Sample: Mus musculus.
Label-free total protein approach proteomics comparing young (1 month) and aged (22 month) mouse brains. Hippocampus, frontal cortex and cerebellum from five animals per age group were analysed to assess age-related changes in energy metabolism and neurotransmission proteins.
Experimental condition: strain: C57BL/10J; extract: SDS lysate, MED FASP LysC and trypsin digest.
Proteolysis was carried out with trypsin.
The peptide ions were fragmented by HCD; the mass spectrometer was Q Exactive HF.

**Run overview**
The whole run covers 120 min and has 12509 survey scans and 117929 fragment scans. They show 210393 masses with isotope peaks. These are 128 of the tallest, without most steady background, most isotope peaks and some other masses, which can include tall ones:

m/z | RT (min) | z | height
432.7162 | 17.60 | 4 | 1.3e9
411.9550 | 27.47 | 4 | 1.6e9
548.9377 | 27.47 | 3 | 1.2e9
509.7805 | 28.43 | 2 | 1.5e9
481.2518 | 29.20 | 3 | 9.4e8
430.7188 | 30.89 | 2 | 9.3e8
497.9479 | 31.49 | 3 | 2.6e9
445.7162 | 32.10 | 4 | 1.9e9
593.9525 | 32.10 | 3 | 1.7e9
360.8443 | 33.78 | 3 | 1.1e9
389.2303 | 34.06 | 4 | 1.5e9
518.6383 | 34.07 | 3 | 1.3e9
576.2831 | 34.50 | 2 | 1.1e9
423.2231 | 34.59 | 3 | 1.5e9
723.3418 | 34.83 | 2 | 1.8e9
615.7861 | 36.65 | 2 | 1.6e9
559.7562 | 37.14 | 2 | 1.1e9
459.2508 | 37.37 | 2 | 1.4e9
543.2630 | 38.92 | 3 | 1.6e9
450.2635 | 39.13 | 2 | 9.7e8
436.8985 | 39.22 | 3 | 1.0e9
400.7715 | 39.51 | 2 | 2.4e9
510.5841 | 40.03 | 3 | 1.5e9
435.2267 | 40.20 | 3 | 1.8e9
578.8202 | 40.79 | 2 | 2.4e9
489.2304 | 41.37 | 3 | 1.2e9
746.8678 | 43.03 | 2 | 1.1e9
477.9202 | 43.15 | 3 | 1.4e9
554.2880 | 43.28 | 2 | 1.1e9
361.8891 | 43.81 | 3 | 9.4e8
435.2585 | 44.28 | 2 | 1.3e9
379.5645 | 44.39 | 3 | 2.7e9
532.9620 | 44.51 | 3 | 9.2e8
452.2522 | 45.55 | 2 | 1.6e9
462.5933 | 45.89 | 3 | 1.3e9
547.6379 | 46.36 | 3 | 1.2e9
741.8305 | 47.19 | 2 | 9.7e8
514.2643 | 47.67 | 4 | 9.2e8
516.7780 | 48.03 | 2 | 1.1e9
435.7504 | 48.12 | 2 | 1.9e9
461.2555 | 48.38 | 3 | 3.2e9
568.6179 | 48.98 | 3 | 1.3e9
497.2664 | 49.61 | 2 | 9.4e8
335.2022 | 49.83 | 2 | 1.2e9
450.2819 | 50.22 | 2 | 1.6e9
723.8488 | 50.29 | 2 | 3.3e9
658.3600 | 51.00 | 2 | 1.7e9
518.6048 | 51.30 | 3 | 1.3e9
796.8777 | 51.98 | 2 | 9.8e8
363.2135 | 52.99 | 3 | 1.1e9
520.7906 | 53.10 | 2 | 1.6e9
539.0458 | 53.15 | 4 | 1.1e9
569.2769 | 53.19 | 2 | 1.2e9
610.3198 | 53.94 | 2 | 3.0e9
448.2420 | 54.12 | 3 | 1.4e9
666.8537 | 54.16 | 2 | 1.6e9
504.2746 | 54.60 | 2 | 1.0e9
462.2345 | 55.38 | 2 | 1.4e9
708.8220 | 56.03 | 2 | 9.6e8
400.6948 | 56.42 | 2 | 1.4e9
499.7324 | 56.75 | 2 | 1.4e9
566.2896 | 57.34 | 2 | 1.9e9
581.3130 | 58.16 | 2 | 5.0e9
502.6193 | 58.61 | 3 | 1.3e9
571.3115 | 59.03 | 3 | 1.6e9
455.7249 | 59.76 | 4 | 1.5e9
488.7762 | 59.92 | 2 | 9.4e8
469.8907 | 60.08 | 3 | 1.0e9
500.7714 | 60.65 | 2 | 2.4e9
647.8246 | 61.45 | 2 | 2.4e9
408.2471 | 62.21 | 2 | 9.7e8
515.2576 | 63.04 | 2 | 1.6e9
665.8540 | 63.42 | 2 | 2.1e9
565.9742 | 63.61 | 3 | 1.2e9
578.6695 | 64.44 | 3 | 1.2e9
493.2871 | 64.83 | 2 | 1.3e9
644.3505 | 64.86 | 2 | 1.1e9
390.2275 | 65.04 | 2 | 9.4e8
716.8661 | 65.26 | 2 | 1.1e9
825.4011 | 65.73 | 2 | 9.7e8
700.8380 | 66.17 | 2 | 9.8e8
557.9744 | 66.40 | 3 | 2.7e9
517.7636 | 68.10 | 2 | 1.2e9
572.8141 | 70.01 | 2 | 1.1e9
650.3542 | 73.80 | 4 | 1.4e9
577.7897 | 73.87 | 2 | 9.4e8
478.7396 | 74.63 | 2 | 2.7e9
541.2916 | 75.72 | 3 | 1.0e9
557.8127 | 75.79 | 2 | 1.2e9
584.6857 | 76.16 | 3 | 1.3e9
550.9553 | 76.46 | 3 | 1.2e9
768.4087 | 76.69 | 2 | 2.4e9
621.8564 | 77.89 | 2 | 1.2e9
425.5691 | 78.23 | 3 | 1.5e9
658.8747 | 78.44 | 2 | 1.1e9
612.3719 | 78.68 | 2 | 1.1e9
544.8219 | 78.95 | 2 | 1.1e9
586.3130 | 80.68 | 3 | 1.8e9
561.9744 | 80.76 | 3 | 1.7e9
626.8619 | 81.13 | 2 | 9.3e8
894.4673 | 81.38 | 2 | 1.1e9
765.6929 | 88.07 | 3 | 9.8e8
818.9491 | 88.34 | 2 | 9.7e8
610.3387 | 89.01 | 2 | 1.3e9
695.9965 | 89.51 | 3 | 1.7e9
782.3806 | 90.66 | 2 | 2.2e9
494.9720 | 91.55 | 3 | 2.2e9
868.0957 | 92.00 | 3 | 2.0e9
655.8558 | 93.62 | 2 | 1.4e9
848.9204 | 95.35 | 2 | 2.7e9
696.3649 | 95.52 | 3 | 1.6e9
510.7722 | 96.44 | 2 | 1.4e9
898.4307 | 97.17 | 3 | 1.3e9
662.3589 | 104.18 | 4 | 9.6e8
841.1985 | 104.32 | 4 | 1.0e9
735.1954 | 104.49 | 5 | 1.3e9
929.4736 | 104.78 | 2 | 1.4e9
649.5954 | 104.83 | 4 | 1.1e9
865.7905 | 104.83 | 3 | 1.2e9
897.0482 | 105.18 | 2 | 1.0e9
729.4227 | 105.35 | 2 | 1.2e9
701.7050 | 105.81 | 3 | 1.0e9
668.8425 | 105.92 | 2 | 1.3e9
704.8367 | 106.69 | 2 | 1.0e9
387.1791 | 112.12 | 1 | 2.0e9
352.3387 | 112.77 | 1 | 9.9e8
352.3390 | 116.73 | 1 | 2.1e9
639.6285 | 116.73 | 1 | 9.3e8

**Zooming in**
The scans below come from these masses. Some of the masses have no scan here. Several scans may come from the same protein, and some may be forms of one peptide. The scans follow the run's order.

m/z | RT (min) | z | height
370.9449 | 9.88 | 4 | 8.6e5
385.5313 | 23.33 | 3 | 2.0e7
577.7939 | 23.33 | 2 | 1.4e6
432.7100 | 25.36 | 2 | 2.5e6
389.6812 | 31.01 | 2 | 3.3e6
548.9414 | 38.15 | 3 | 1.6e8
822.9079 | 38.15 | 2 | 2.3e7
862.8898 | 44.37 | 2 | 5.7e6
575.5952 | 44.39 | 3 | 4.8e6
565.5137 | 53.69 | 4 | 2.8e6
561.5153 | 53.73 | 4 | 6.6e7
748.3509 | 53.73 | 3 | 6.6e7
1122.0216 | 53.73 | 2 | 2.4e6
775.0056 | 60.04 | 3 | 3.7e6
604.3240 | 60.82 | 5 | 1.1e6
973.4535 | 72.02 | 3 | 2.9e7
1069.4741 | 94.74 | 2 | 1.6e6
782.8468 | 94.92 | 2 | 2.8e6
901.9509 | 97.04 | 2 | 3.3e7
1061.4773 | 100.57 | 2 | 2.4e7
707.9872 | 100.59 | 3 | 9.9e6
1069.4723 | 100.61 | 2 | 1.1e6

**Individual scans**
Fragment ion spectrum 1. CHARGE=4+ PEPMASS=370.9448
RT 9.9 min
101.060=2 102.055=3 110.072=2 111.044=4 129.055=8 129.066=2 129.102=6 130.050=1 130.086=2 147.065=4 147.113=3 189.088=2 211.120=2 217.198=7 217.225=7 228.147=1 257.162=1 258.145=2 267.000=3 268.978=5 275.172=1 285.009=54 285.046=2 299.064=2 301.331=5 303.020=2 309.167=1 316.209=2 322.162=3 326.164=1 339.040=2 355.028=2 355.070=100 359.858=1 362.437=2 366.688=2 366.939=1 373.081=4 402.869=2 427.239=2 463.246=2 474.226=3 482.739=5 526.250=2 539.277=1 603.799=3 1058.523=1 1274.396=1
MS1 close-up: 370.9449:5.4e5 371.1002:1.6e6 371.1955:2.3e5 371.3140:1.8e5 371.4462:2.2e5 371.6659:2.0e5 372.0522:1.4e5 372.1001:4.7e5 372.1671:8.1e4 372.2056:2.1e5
Matched peaks: 129.102: y1-H2O+, 482.739: b8++, 147.113: y1+, 474.226: b8-NH3++, 102.055: imm(E), 322.162: b8+++, 603.799: b10++, 427.239: b4+, 110.072: imm(H), 211.120: b2-NH3+, 402.869: b10+++, 258.145: y2-NH3+, 463.246: y7++, 366.688: parent-NH3++++, 130.086: y1-NH3+, 539.277: b9++, 366.939: parent-NH3++++ isotope, 228.147: b2+, 309.167: y7+++, 275.172: y2+, 359.858: b9+++, 257.162: y2-H2O+
Best match: ARAQEHRDLEQK
Certainty: probable, 90%

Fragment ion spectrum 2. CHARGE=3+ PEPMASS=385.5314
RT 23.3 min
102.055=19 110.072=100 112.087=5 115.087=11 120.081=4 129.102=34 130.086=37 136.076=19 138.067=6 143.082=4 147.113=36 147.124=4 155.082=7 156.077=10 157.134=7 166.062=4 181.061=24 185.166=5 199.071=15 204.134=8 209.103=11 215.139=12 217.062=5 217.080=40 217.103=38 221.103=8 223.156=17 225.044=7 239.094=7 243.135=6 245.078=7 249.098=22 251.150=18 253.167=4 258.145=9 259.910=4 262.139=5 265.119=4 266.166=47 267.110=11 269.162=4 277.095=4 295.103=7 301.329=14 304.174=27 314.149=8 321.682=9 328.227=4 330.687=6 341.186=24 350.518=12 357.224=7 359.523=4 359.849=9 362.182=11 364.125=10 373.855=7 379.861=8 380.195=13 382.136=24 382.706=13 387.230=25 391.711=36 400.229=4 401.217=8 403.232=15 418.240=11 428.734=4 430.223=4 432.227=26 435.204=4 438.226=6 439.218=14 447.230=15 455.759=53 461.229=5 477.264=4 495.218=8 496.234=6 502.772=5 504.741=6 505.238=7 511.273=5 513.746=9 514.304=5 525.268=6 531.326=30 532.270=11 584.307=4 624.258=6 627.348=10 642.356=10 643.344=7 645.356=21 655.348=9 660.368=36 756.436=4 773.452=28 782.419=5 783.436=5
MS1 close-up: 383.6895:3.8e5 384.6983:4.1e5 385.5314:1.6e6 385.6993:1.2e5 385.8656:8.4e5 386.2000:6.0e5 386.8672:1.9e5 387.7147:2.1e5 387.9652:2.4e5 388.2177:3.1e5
Matched peaks: 110.072: imm(H), 455.759: y7++, 266.166: y4++, 217.080: a2+, 130.086: y1-NH3+, 660.368: y5+, 147.113: y1+, 129.102: y1-H2O+, 531.326: y4+, 773.452: y6+, 304.174: y7+++, 387.230: y6++, 382.136: b3+, 249.098: internal EH-H2O, 102.055: imm(E), 251.150: internal HL, 223.156: internal HL-CO, 447.230: b7++, 380.195: internal EHL, 215.139: internal LE-CO, 418.240: y3+, 267.110: internal EH, 362.182: internal EHL-H2O, 364.125: b3-H2O+, 642.356: y5-H2O+, 321.682: y5-H2O++, 401.217: y3-NH3+, 495.218: b4+, 505.238: b8++ isotope, 643.344: y5-NH3+, 245.078: b2+, 438.226: b7-H2O++, 243.135: internal LE, 330.687: y5++, 624.258: b5+, 504.741: b8++, 511.273: y8-H2O++, 514.304: y4-NH3+, 262.139: y2+, 112.087: imm(R-NH3), 400.229: y3-H2O+
Best match: DEHLELRDK
Certainty: secure, 99%

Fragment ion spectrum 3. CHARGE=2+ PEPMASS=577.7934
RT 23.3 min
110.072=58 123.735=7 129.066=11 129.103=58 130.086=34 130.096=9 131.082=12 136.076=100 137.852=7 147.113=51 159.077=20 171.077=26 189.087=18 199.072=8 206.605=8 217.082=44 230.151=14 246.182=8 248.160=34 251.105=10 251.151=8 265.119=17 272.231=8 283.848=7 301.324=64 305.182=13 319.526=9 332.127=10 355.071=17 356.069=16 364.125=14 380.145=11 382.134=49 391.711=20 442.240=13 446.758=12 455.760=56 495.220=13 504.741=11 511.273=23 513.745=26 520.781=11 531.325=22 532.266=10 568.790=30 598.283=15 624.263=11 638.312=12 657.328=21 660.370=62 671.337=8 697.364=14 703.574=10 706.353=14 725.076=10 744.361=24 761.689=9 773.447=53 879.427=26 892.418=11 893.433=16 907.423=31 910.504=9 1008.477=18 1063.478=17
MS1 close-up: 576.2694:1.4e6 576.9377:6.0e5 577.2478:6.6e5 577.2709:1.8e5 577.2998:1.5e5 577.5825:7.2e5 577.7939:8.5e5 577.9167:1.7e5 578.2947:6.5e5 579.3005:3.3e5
Same neutral mass as scan 2, in a different charge state and at about the same time. The peaks in common include scan 2's b4+, b5+, b8++, y1+, y4+, y5+, y6+ and y7++.
Matched peaks: 660.370: y5+, 110.072: imm(H), 129.103: y1-H2O+, 455.760: y7++, 773.447: y6+, 147.113: y1+, 382.134: b3+, 217.082: a2+, 130.086: y1-NH3+, 568.790: parent-H2O++, 511.273: y8-H2O++, 531.325: y4+, 1008.477: b8+, 364.125: b3-H2O+, 495.220: b4+, 446.758: y7-H2O++, 504.741: b8++, 624.263: b5+, 910.504: y7+, 251.151: internal HL
Best match: DEHLELRDK
Certainty: secure, 99%
Probably co-isolated: TDYESAGDNATYHGTK [z=3] - 248.160: y2+, 305.182: y3+, 380.145: b3+, 442.240: y4+, 706.353: y6+, 1063.478: y10+

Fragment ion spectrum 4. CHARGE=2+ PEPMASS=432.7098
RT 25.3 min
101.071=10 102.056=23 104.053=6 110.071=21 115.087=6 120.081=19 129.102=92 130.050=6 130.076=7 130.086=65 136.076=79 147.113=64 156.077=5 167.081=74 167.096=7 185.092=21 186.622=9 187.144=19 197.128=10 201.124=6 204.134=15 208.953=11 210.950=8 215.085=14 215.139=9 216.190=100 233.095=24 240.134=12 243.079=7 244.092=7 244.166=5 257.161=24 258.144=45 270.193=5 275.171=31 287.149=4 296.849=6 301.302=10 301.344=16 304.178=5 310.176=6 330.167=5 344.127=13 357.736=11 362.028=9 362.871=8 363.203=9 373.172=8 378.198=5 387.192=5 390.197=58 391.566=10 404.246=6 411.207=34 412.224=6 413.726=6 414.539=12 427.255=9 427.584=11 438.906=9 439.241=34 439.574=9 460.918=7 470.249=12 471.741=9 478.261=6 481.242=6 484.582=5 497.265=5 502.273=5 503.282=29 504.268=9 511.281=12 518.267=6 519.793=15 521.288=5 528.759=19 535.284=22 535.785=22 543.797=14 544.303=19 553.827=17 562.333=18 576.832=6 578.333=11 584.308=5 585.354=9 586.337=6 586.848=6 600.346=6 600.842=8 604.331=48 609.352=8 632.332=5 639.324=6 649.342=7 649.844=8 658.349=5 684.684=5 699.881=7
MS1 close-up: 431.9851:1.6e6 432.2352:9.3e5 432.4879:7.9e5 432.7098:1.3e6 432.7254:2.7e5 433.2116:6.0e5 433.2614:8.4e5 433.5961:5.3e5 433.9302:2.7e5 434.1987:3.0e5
Matched peaks: 129.102: y1-H2O+, 130.086: y1-NH3+, 147.113: y1+, 390.197: y3+, 604.331: y5+, 258.144: y2-NH3+, 275.171: y2+, 503.282: y4+, 257.161: y2-H2O+, 233.095: a2+, 102.056: a1+, 344.127: b3-H2O+, 101.071: imm(Q), 373.172: y3-NH3+, 243.079: b2-H2O+, 104.053: imm(M), 330.167: internal TLD
Best match: EMTLDQK
Certainty: secure, 99%

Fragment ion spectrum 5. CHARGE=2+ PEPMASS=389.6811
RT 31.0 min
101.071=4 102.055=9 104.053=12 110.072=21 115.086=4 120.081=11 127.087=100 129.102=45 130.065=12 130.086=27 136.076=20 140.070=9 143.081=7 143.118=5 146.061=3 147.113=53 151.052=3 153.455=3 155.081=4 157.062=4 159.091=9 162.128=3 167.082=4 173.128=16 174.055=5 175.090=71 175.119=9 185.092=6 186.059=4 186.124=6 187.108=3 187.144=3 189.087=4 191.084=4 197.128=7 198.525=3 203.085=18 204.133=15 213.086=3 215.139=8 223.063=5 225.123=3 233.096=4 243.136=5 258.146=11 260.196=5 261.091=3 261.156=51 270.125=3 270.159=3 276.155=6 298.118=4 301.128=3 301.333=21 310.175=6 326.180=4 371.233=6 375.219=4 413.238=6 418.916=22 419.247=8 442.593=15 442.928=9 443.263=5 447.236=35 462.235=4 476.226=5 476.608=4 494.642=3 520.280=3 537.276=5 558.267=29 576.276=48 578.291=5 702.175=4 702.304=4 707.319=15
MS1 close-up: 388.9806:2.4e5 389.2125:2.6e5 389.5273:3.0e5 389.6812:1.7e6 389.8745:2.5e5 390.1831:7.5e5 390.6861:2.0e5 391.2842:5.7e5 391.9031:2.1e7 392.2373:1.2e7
Matched peaks: 175.090: a2+, 147.113: y1+, 261.156: y3+, 576.276: y5+, 129.102: y1-H2O+, 447.236: y4+, 558.267: y5-H2O+, 130.086: y1-NH3+, 203.085: b2+, 707.319: y6+, 204.133: y2+, 104.053: imm(M), 159.091: imm(W), 102.055: imm(E), 186.124: y2-H2O+, 233.096: internal ME-CO, 187.108: y2-NH3+, 261.091: internal ME, 301.128: internal WGG
Best match: AMEWGGK
Certainty: secure, 99%

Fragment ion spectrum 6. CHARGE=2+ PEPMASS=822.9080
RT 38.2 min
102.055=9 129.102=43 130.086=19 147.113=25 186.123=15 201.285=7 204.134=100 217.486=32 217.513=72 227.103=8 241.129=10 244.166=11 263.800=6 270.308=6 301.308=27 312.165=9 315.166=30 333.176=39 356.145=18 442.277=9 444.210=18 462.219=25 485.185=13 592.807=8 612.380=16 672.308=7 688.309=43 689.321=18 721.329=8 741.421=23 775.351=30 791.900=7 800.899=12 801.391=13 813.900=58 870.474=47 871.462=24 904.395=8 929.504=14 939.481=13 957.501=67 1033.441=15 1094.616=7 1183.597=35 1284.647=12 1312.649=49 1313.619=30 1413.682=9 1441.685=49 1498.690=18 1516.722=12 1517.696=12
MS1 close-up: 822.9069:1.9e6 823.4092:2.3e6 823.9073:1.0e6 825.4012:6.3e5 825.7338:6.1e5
Matched peaks: 204.134: y2+, 957.501: b9+, 813.900: parent-H2O++, 1312.649: b12+, 1441.685: b13+, 870.474: b8+, 688.309: y6+, 129.102: y1-H2O+, 333.176: y3+, 1183.597: b11+, 775.351: y7+, 315.166: y3-H2O+, 147.113: y1+, 462.219: y4+, 741.421: b7+, 130.086: y1-NH3+, 356.145: internal PEE, 1498.690: b14+, 444.210: y4-H2O+, 612.380: b6+, 186.123: y2-H2O+, 1033.441: y9+, 929.504: a9+, 939.481: b9-H2O+, 485.185: internal PEEE, 1284.647: a12+, 241.129: b2-NH3+, 102.055: imm(E), 312.165: b3-NH3+, 1413.682: a13+, 442.277: b4+, 227.103: internal PE, 904.395: y8+
Best match: TRALGLEESPEEEGK
Certainty: secure, 99%

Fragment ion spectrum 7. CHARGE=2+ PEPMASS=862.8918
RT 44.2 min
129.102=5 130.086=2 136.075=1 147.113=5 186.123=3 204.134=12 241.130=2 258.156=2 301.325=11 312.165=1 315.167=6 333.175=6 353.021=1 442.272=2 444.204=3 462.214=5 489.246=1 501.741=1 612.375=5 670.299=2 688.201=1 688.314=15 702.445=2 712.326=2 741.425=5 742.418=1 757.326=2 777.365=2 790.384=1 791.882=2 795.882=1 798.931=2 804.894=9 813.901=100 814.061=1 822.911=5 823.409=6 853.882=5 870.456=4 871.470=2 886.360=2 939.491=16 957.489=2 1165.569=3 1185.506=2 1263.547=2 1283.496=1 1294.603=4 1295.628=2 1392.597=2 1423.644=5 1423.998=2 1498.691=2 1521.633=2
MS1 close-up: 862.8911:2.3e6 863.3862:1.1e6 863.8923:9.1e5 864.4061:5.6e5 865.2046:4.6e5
Relative to scan 6, this peptide measures about 79.97 Da heavier. Recurring here: scan 6's b6+, b7+, b8+, y1+, y2+, y3+, y4+ and y6+. Moved by the same mass: scan 6's b11+ to 1263.547, b12+ to 1392.597, b13+ to 1521.633.
Matched peaks: 813.901: parent-H3PO4++, 939.491: b9-H3PO4+, 688.314: y6+, 204.134: y2+, 315.167: y3-H2O+, 333.175: y3+, 129.102: y1-H2O+, 147.113: y1+, 741.425: b7+, 853.882: parent-H2O++, 1423.644: b13-H3PO4+, 612.375: b6+, 462.214: y4+, 870.456: b8+, 1294.603: b12-H3PO4+, 444.204: y4-H2O+, 1165.569: b11-H3PO4+, 186.123: y2-H2O+, 757.326: y7-H3PO4+, 1392.597: b12+, 442.272: b4+, 1263.547: b11+, 670.299: y6-H2O+, 258.156: b2+, 886.360: y8-H3PO4+, 130.086: y1-NH3+, 241.130: b2-NH3+, 1521.633: b13+, 1185.506: y11-H3PO4+, 712.326: b13-H3PO4++, 1283.496: y11+, 312.165: b3-NH3+
Best match: TRALGLEES[+79.9663]PEEEGK
Certainty: secure, 99%

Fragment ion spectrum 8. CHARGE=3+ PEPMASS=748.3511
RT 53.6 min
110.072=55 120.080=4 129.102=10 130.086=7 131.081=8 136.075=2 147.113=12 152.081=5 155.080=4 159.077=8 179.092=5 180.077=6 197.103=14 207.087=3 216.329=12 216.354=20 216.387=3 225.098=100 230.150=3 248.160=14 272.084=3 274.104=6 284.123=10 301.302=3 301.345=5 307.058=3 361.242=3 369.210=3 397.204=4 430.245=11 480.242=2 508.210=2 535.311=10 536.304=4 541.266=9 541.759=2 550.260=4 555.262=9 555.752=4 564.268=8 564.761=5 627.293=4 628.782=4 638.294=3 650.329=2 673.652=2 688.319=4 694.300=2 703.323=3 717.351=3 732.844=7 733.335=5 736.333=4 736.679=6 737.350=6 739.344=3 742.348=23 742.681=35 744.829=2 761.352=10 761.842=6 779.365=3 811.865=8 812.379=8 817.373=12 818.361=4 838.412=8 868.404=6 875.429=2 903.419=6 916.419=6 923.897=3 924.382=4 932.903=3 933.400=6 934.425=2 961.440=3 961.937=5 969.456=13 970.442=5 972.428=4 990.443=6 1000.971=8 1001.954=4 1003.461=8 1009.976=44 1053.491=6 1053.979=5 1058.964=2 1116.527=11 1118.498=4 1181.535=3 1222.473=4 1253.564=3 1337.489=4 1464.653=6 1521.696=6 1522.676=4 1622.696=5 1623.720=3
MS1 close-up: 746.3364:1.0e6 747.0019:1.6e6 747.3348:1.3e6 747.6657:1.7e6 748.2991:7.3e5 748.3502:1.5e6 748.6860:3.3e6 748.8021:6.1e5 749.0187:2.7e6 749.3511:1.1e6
Matched peaks: 225.098: b2+, 110.072: imm(H), 1009.976: y20++, 742.681: parent-NH3+++, 742.348: parent-H2O+++, 197.103: a2+, 248.160: y2+, 969.456: y9+, 147.113: y1+, 1116.527: y10+, 129.102: y1-H2O+, 284.123: internal PGE, 761.352: y15++, 535.311: y5+, 555.262: b12-H2O++, 131.081: internal TG-CO, 838.412: y8+, 811.865: y16++, 159.077: internal TG, 1000.971: y20-H2O++, 564.268: b12++, 732.844: y14++, 130.086: y1-NH3+, 1053.491: y21++, 1464.653: y14+, 1521.696: y15+, 868.404: y17++, 933.400: b19-H2O++ isotope, 961.937: y19++ isotope, 397.204: internal PGEI, 155.080: internal PG, 550.260: y10-NH3++, 628.782: b13-H2O++, 120.080: imm(F), 627.293: y11++, 932.903: b19-H2O++, 207.087: b2-H2O+, 1253.564: y11+, 703.323: b14++, 369.210: internal ITGP, 961.440: y19++, 230.150: y2-H2O+, 361.242: y3+, 779.365: b8+, 508.210: b5+, 694.300: b14-H2O++, 744.829: b15-H2O++, 650.329: y6+, 673.652: y20+++
Best match: HSPGEITGPGGHFMTSDSSLTK
Certainty: secure, 99%

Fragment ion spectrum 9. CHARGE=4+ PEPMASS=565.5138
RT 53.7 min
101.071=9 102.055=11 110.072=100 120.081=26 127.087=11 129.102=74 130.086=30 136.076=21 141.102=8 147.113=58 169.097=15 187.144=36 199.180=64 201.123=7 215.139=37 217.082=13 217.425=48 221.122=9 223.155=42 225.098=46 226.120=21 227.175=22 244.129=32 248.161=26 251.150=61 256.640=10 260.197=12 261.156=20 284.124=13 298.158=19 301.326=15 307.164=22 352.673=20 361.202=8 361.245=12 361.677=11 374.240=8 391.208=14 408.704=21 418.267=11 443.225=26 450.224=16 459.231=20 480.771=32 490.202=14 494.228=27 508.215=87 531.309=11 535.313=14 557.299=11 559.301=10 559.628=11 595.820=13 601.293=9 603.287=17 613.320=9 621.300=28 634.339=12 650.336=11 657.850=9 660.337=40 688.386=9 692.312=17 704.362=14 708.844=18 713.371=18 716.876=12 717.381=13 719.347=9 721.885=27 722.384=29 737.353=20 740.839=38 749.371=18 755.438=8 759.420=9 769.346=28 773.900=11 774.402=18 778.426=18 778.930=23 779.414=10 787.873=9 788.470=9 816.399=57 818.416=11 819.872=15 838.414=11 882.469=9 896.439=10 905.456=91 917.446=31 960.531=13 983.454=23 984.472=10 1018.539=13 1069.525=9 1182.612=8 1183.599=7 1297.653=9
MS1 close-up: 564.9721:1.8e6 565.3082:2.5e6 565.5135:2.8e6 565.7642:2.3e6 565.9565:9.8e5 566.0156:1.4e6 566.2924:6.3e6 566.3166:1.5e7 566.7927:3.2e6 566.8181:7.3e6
Compared with scan 8, this peptide measures about 15.99 Da heavier. Shared peaks include that scan's b2+, b5+, y1+, y2+, y3+, y5+, y6+ and y8+. Shifted by that mass, divided by the ion's charge: that scan's y14++ to 740.839, y15++ to 769.346, y16++ to 819.872.
Matched peaks: 110.072: imm(H), 508.215: b5+, 129.102: y1-H2O+, 147.113: y1+, 225.098: b2+, 740.839: y14++, 130.086: y1-NH3+, 621.300: b6+, 769.346: y15++, 494.228: y14+++, 120.081: imm(F), 248.161: y2+, 737.353: y15-CH4SO++, 352.673: b7-H2O++, 708.844: y14-CH4SO++, 692.312: y13++, 603.287: b6-H2O+, 819.872: y16++, 490.202: b5-H2O+, 535.313: y5+, 284.124: internal PGE, 361.245: y3+, 361.677: b7++, 838.414: y8+, 650.336: y6+, 102.055: imm(E), 787.873: y16-CH4SO++
Best match: HSPGEITGPGGHFM[+15.9949]TSDSSLTK
Certainty: secure, 99%

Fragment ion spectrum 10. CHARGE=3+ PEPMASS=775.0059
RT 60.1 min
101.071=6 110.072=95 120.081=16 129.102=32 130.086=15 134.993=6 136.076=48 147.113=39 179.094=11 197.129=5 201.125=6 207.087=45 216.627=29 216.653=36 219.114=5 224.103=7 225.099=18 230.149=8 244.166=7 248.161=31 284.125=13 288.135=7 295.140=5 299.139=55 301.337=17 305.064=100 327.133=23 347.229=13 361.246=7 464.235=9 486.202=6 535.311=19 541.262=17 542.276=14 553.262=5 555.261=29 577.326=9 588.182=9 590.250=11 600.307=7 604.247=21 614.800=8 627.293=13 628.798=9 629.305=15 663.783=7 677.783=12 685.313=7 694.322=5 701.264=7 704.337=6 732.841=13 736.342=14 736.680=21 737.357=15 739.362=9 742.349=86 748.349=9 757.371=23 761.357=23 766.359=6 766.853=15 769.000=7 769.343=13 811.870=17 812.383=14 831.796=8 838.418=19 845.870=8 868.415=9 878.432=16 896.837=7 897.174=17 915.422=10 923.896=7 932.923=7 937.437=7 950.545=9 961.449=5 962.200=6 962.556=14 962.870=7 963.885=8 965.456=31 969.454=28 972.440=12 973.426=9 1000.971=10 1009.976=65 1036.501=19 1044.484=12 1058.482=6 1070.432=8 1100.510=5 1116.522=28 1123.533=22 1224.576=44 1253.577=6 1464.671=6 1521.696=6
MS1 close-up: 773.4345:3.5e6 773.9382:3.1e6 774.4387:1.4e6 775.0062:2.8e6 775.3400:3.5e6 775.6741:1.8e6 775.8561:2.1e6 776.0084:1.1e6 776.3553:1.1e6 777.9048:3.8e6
Relative to scan 8, the neutral mass is about 79.96 Da heavier. The peaks in common include scan 8's y14+, y14++, y15+, y15++, y16++, y17++, y19++ and y20++. Shifted by that mass, divided by the ion's charge: that scan's b2+ to 305.064, b5+ to 588.182, b12++ to 604.247.
Matched peaks: 305.064: b2+, 110.072: imm(H), 742.349: parent-H3PO4+++, 1009.976: y20++, 207.087: b2-H3PO4+, 147.113: y1+, 129.102: y1-H2O+, 248.161: y2+, 555.261: b12-H3PO4++, 1116.522: y10+, 969.454: y9+, 761.357: y15++, 604.247: b12++, 535.311: y5+, 838.418: y8+, 811.870: y16++, 120.081: imm(F), 737.357: y7+, 130.086: y1-NH3+, 284.125: internal PGE, 769.343: parent-NH3+++, 732.841: y14++, 627.293: y11++, 1044.484: y21-H3PO4++, 972.440: b11-H3PO4+, 677.783: b13++, 1000.971: y20-H2O++, 915.422: b10-H3PO4+, 868.415: y17++, 628.798: b13-H3PO4++, 588.182: b5+, 845.870: b17-H3PO4++, 230.149: y2-H2O+, 1070.432: b11+, 701.264: b6+, 361.246: y3+, 769.000: parent-H2O+++, 932.923: y18++, 704.337: b7-H3PO4+, 1253.577: y11+, 201.125: internal SL, 1521.696: y15+, 1464.671: y14+, 961.449: y19++, 694.322: b14-H3PO4++
Best match: HS[+79.9663]PGEITGPGGHFMTSDSSLTK
Certainty: secure, 98%

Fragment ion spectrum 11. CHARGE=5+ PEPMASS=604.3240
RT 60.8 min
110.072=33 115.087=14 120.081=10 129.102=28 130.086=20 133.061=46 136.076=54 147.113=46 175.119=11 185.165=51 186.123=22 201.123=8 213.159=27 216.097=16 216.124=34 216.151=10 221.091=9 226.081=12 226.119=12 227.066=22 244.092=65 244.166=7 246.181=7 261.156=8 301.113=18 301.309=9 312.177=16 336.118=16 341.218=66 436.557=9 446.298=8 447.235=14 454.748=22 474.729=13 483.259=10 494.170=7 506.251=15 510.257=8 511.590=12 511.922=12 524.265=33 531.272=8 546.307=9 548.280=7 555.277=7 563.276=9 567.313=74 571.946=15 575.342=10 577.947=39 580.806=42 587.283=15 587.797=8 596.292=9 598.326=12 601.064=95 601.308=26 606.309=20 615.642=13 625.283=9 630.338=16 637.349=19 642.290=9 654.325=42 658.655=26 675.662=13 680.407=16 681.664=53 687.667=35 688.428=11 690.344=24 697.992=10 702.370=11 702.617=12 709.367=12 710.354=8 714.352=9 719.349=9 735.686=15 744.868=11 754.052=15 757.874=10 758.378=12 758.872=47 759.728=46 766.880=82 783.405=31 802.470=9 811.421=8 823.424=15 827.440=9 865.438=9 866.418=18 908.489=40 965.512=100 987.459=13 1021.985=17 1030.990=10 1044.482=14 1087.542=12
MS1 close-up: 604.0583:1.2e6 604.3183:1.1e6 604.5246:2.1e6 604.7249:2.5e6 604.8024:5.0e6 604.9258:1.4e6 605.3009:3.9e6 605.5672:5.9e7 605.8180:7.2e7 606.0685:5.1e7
Matched peaks: 766.880: y13++, 185.165: a2+, 654.325: y11++, 110.072: imm(H), 213.159: b2+, 630.338: b11++, 312.177: y2+, 823.424: y14++, 758.378: y13-H2O++ isotope, 511.922: y13+++ isotope, 511.590: y13+++, 175.119: y1+, 757.874: y13-H2O++, 827.440: b22+++, 436.557: y11+++, 555.277: y9++
Best match: VLVLEDRAPEHIIPQPTQTDRAPEHR
Certainty: probable, 90%
Probably co-isolated: DQGPMLPEPPK [z=2] - 147.113: y1+, 244.092: b2+, 244.166: y2+, 301.113: b3+, 341.218: y3+, 567.313: y5+, 642.290: b6+, 908.489: y8+, 965.512: y9+

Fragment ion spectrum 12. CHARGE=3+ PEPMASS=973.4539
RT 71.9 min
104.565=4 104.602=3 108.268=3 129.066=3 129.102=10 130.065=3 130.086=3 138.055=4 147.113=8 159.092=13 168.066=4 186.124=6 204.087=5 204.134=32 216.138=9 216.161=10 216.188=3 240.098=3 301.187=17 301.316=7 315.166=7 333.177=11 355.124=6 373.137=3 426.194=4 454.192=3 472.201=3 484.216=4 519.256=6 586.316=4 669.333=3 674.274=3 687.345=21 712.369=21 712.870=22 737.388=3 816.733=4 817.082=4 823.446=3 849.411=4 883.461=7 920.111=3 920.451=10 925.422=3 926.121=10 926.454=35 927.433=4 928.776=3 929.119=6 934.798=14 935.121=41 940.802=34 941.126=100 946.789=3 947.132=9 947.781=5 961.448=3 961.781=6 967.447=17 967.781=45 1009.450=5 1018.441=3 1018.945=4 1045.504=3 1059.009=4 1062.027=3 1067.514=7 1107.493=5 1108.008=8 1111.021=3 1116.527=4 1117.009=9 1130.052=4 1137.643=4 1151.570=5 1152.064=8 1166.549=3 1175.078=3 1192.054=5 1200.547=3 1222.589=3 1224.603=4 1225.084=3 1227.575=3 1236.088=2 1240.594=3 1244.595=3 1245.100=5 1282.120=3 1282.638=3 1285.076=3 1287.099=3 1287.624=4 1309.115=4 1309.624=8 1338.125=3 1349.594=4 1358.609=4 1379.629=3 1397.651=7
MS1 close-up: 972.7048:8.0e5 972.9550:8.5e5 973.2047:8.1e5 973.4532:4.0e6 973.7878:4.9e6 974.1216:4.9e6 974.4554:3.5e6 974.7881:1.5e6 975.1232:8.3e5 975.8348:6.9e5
Matched peaks: 967.781: parent-NH3+++, 940.802: parent-H3PO4+++, 204.134: y2+, 712.870: y13++ isotope, 687.345: y6+, 712.369: y13++, 967.447: parent-H2O+++, 159.092: imm(W), 333.177: y3+, 129.102: y1-H2O+, 147.113: y1+, 1309.624: b23-H3PO4++ isotope, 1108.008: b19-NH3++, 1152.064: b21-H3PO4++ isotope, 1397.651: b12-H3PO4+, 315.166: y3-H2O+, 883.461: y8+, 1067.514: b19-H3PO4++, 519.256: y4+, 355.124: b3-H2O+, 186.124: y2-H2O+, 1245.100: b22-H3PO4++ isotope, 1107.493: b19-H2O++, 1009.450: b17-H2O++, 1192.054: b21-NH3++, 1151.570: b21-H3PO4++, 1018.945: b17++ isotope, 1116.527: b19++, 1224.603: y22-H3PO4++, 484.216: internal PAWE, 849.411: y22+++, 1349.594: b23-NH3++, 1309.115: b23-H3PO4++, 454.192: b4-H2O+, 373.137: b3+, 130.086: y1-NH3+, 240.098: b2-H2O+, 1244.595: b22-H3PO4++, 472.201: b4+, 1285.076: b22-NH3++, 925.422: b15++, 1200.547: b21++, 1227.575: b10+, 1175.078: y21-H3PO4++, 1018.441: b17++, 1282.120: y23-H3PO4++, 669.333: y6-H2O+
Best match: EQDVVQGWRETS[+79.9663]PTRGEPVPAWEGK
Certainty: favoured, 75%
Could also be: EQDVVQGWRET[+79.9663]SPTRGEPVPAWEGK, outside chance, 20%
Localization is not certain.

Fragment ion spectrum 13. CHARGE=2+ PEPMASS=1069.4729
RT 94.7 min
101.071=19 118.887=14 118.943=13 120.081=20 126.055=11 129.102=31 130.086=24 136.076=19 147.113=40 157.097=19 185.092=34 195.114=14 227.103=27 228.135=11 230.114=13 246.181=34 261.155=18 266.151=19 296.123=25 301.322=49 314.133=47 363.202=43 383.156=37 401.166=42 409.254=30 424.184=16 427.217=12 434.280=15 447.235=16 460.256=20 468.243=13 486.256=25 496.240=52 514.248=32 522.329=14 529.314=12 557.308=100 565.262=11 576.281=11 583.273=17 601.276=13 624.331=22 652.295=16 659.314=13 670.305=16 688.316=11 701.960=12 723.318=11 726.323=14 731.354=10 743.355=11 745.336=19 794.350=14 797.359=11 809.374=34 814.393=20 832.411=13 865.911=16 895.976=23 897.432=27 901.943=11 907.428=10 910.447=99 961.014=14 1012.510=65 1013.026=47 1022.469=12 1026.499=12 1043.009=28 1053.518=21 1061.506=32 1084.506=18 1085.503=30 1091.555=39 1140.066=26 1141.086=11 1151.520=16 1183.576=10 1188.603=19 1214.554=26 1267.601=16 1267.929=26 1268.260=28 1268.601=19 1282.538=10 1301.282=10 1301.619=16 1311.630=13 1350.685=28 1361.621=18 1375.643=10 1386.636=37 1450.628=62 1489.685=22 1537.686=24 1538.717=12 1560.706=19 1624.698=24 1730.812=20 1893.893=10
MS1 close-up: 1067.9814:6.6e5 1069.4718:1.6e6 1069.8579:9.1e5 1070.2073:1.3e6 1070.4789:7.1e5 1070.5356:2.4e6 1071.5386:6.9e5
Relative to scan 5, the neutral mass is about 1359.58 Da heavier. Shared peaks include that scan's y1+, y3+, y4+ and y5+.
Matched peaks: 1450.628: y13+, 496.240: b5-H2O+, 314.133: b3+, 401.166: b4+, 147.113: y1+, 383.156: b4-H2O+, 1386.636: y13-CH4SO+, 185.092: b2+, 514.248: b5+, 129.102: y1-H2O+, 486.256: a5+, 296.123: b3-H2O+, 1537.686: y14+, 1624.698: y15+, 130.086: y1-NH3+, 1560.706: y15-CH4SO+, 157.097: a2+, 261.155: y3+, 583.273: b6-H2O+, 447.235: y4+, 670.305: b7-H2O+, 1151.520: y10+, 794.350: y7+, 601.276: b6+, 659.314: y6-CH4SO+, 427.217: internal PESL, 1022.469: y9+, 576.281: y5+, 688.316: b7+, 723.318: y6+, 907.428: y8+, 1282.538: y11+
Best match: SPESLSSPAMEDLAM[+15.9949]EWGGK
Certainty: secure, 99%
Probably co-isolated: DCPSGRLNLEEFQQLYVK [z=2] - 246.181: y2+, 522.329: y4+, 1085.503: b10+, 1214.554: b11+, 1361.621: b12+, 1730.812: b15+

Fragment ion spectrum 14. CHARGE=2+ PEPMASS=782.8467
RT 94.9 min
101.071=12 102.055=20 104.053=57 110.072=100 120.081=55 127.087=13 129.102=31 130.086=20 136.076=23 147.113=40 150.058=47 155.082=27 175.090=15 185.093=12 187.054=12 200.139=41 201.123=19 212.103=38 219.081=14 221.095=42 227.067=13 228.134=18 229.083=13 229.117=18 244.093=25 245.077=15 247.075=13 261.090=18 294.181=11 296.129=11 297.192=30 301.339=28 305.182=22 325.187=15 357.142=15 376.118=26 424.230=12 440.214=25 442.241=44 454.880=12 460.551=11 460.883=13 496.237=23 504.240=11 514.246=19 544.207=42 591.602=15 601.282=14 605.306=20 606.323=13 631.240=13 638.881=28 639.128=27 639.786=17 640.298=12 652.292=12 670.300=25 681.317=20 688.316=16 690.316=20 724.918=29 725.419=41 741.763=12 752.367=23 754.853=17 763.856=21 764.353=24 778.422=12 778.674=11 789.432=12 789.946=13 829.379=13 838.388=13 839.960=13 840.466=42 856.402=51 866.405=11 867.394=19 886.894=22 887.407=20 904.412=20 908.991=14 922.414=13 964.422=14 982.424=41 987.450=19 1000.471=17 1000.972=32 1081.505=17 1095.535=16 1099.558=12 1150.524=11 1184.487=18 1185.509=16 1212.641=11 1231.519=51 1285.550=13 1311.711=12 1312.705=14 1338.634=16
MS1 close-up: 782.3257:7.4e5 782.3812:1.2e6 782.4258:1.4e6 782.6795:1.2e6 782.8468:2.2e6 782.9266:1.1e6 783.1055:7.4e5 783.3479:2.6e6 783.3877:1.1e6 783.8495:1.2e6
Relative to scan 13, the neutral mass is about 573.25 Da lighter. Shared peaks include that scan's b2+, b5+, b6+ and b7+. Moved by the same mass: scan 13's y7+ to 221.095 (y2+ here), y14+ to 964.422 (y9+ here).
Matched peaks: 104.053: imm(M), 1231.519: b12+, 856.402: b9+, 150.058: y1+, 221.095: y2+, 670.300: b7-H2O+, 496.237: b5-H2O+, 102.055: imm(E), 514.246: b5+, 987.450: b10+, 688.316: b7+, 601.282: b6+, 964.422: y9+, 838.388: b9-H2O+, 185.093: b2+, 296.129: b3-H2O+
Best match: SPESLSSPAMEDLAM
Certainty: secure, 99%

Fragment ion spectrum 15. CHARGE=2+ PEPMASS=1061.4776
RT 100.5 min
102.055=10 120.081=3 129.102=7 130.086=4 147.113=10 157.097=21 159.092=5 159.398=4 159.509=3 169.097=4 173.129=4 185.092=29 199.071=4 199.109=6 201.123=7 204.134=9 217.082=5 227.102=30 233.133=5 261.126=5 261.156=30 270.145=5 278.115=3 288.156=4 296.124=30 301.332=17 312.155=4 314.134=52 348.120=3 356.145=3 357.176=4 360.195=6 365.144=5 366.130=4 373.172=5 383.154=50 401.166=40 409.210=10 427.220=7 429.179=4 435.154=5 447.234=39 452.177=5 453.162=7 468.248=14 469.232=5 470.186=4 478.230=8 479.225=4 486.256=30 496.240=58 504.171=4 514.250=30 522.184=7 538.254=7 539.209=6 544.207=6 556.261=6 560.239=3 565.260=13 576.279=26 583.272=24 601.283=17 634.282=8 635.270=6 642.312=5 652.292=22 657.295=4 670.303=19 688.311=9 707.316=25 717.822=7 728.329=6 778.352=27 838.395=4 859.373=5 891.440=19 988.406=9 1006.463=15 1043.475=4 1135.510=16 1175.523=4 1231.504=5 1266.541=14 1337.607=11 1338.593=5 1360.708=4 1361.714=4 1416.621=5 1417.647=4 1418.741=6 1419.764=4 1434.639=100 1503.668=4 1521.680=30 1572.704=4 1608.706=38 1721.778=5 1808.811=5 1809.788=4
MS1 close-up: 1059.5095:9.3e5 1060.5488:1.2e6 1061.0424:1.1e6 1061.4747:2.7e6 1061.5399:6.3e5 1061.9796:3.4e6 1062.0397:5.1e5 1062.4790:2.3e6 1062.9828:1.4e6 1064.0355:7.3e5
Compared with scan 13, the neutral mass is about 15.99 Da lighter. Shared peaks include scan 13's b4+, b5+, b6+, b7+, y1+, y3+, y4+ and y5+. Moved by the same mass: scan 13's y6+ to 707.316, y7+ to 778.352, y8+ to 891.440, y9+ to 1006.463, y10+ to 1135.510.
Matched peaks: 1434.639: y13+, 496.240: b5-H2O+, 314.134: b3+, 383.154: b4-H2O+, 401.166: b4+, 447.234: y4+, 1608.706: y15+, 486.256: a5+, 261.156: y3+, 1521.680: y14+, 227.102: internal PE, 296.124: b3-H2O+, 514.250: b5+, 185.092: b2+, 778.352: y7+, 576.279: y5+, 707.316: y6+, 583.272: b6-H2O+, 157.097: a2+, 891.440: y8+, 670.303: b7-H2O+, 601.283: b6+, 1135.510: y10+, 1006.463: y9+, 1266.541: y11+, 102.055: imm(E), 147.113: y1+, 688.311: b7+, 204.134: y2+, 717.822: y13++, 201.123: internal SL, 427.220: internal PESL, 129.102: y1-H2O+, 544.207: internal PAMED, 199.109: internal PE-CO, 1721.778: y16+, 1416.621: y13-H2O+, 217.082: internal ES, 1808.811: y17+, 373.172: a4+, 270.145: internal SLS-H2O, 159.092: imm(W), 1231.504: b12+, 1503.668: y14-H2O+, 169.097: internal PA, 657.295: internal PAMEDL, 130.086: y1-NH3+, 429.179: internal PAME, 173.129: internal SL-CO, 199.071: internal ES-H2O, 288.156: internal SLS, 838.395: b9-H2O+
Best match: SPESLSSPAMEDLAMEWGGK
Certainty: secure, 99%

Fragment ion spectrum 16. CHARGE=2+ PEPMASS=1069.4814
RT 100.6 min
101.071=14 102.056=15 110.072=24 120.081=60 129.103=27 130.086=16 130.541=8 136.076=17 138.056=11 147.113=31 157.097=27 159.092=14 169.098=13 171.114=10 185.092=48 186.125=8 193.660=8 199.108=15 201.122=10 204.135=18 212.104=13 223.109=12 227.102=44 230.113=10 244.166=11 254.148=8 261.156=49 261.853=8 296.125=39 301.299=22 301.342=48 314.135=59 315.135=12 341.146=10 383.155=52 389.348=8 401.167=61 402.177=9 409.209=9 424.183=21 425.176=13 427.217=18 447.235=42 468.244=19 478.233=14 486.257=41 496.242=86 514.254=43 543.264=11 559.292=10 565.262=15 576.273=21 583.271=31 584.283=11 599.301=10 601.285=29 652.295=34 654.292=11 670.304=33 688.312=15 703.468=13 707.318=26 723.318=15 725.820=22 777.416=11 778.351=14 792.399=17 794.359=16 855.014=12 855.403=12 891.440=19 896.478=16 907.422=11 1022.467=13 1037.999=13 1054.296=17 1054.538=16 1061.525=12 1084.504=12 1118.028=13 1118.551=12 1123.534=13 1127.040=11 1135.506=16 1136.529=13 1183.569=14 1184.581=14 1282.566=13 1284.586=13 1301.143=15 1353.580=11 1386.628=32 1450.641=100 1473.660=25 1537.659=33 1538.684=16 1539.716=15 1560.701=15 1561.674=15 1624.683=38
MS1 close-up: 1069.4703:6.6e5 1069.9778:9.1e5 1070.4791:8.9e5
The same precursor as scan 13, but 6 min later. A modification may sit on another residue here, which would move the fragments between the two sites. Shared peaks include scan 13's y1+, y3+, y4+, y5+, y11+, y13+, y14+ and y15+.
Matched peaks: 1450.641: y13+, 496.242: b5-H2O+, 401.167: b4+, 314.135: b3+, 383.155: b4-H2O+, 261.156: y3+, 185.092: b2+, 227.102: internal PE, 514.254: b5+, 447.235: y4+, 486.257: a5+, 296.125: b3-H2O+, 1624.683: y15+, 1537.659: y14+, 670.304: b7-H2O+, 1386.628: y13-CH4SO+, 147.113: y1+, 583.271: b6-H2O+, 601.285: b6+, 129.103: y1-H2O+, 157.097: a2+, 707.318: y6+, 1473.660: y14-CH4SO+, 725.820: y13++, 576.273: y5+, 891.440: y8+, 427.217: internal PESL, 204.135: y2+, 1135.506: y10+, 130.086: y1-NH3+, 102.056: imm(E), 688.312: b7+, 1560.701: y15-CH4SO+, 199.108: internal PE-CO, 778.351: y7+, 159.092: imm(W), 1282.566: y11+, 169.098: internal PA, 1353.580: y12+, 201.122: internal SL, 186.125: y2-H2O+
Best match: SPESLSSPAM[+15.9949]EDLAMEWGGK
Certainty: probable, 90%

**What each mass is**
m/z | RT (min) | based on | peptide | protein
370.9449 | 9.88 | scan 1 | ARAQEHRDLEQK | Map1a
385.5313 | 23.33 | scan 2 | DEHLELRDK | Map1a
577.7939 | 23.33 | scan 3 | DEHLELRDK | Map1a
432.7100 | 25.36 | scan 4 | EMTLDQK | Map1a
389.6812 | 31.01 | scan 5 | AMEWGGK | Map1a
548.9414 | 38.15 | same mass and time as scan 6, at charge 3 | TRALGLEESPEEEGK | Map1a
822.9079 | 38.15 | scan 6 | TRALGLEESPEEEGK | Map1a
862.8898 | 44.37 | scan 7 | TRALGLEES[+79.9663]PEEEGK | Map1a
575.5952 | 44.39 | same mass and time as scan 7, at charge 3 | TRALGLEES[+79.9663]PEEEGK | Map1a
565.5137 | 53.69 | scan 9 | HSPGEITGPGGHFM[+15.9949]TSDSSLTK | Map1a
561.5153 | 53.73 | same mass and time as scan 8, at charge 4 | HSPGEITGPGGHFMTSDSSLTK | Map1a
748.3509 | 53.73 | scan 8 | HSPGEITGPGGHFMTSDSSLTK | Map1a
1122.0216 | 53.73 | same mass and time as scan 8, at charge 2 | HSPGEITGPGGHFMTSDSSLTK | Map1a
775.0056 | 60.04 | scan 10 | HS[+79.9663]PGEITGPGGHFMTSDSSLTK | Map1a
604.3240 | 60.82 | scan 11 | VLVLEDRAPEHIIPQPTQTDRAPEHR | Map1a
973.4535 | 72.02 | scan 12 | EQDVVQGWRETS[+79.9663]PTRGEPVPAWEGK (site uncertain) | Map1a
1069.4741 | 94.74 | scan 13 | SPESLSSPAMEDLAM[+15.9949]EWGGK | Map1a
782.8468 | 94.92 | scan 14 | SPESLSSPAMEDLAM | Map1a
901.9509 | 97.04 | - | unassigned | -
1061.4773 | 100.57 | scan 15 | SPESLSSPAMEDLAMEWGGK | Map1a
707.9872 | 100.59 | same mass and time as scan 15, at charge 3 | SPESLSSPAMEDLAMEWGGK | Map1a
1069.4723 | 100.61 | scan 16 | SPESLSSPAM[+15.9949]EDLAMEWGGK | Map1a

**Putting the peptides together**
- Scans 1, 2, 3, 4, 5, 6, 7, 8, 9, 10, 11, 12, 13, 14, 15 and 16: 10 peptides of Microtubule-associated protein 1A (Map1a, Q9QYR6). These scans cover residues 1288-1329, 1451-1471, 1479-1504, 1573-1579, 1598-1612 and 1623-1647 of its 2776 residues.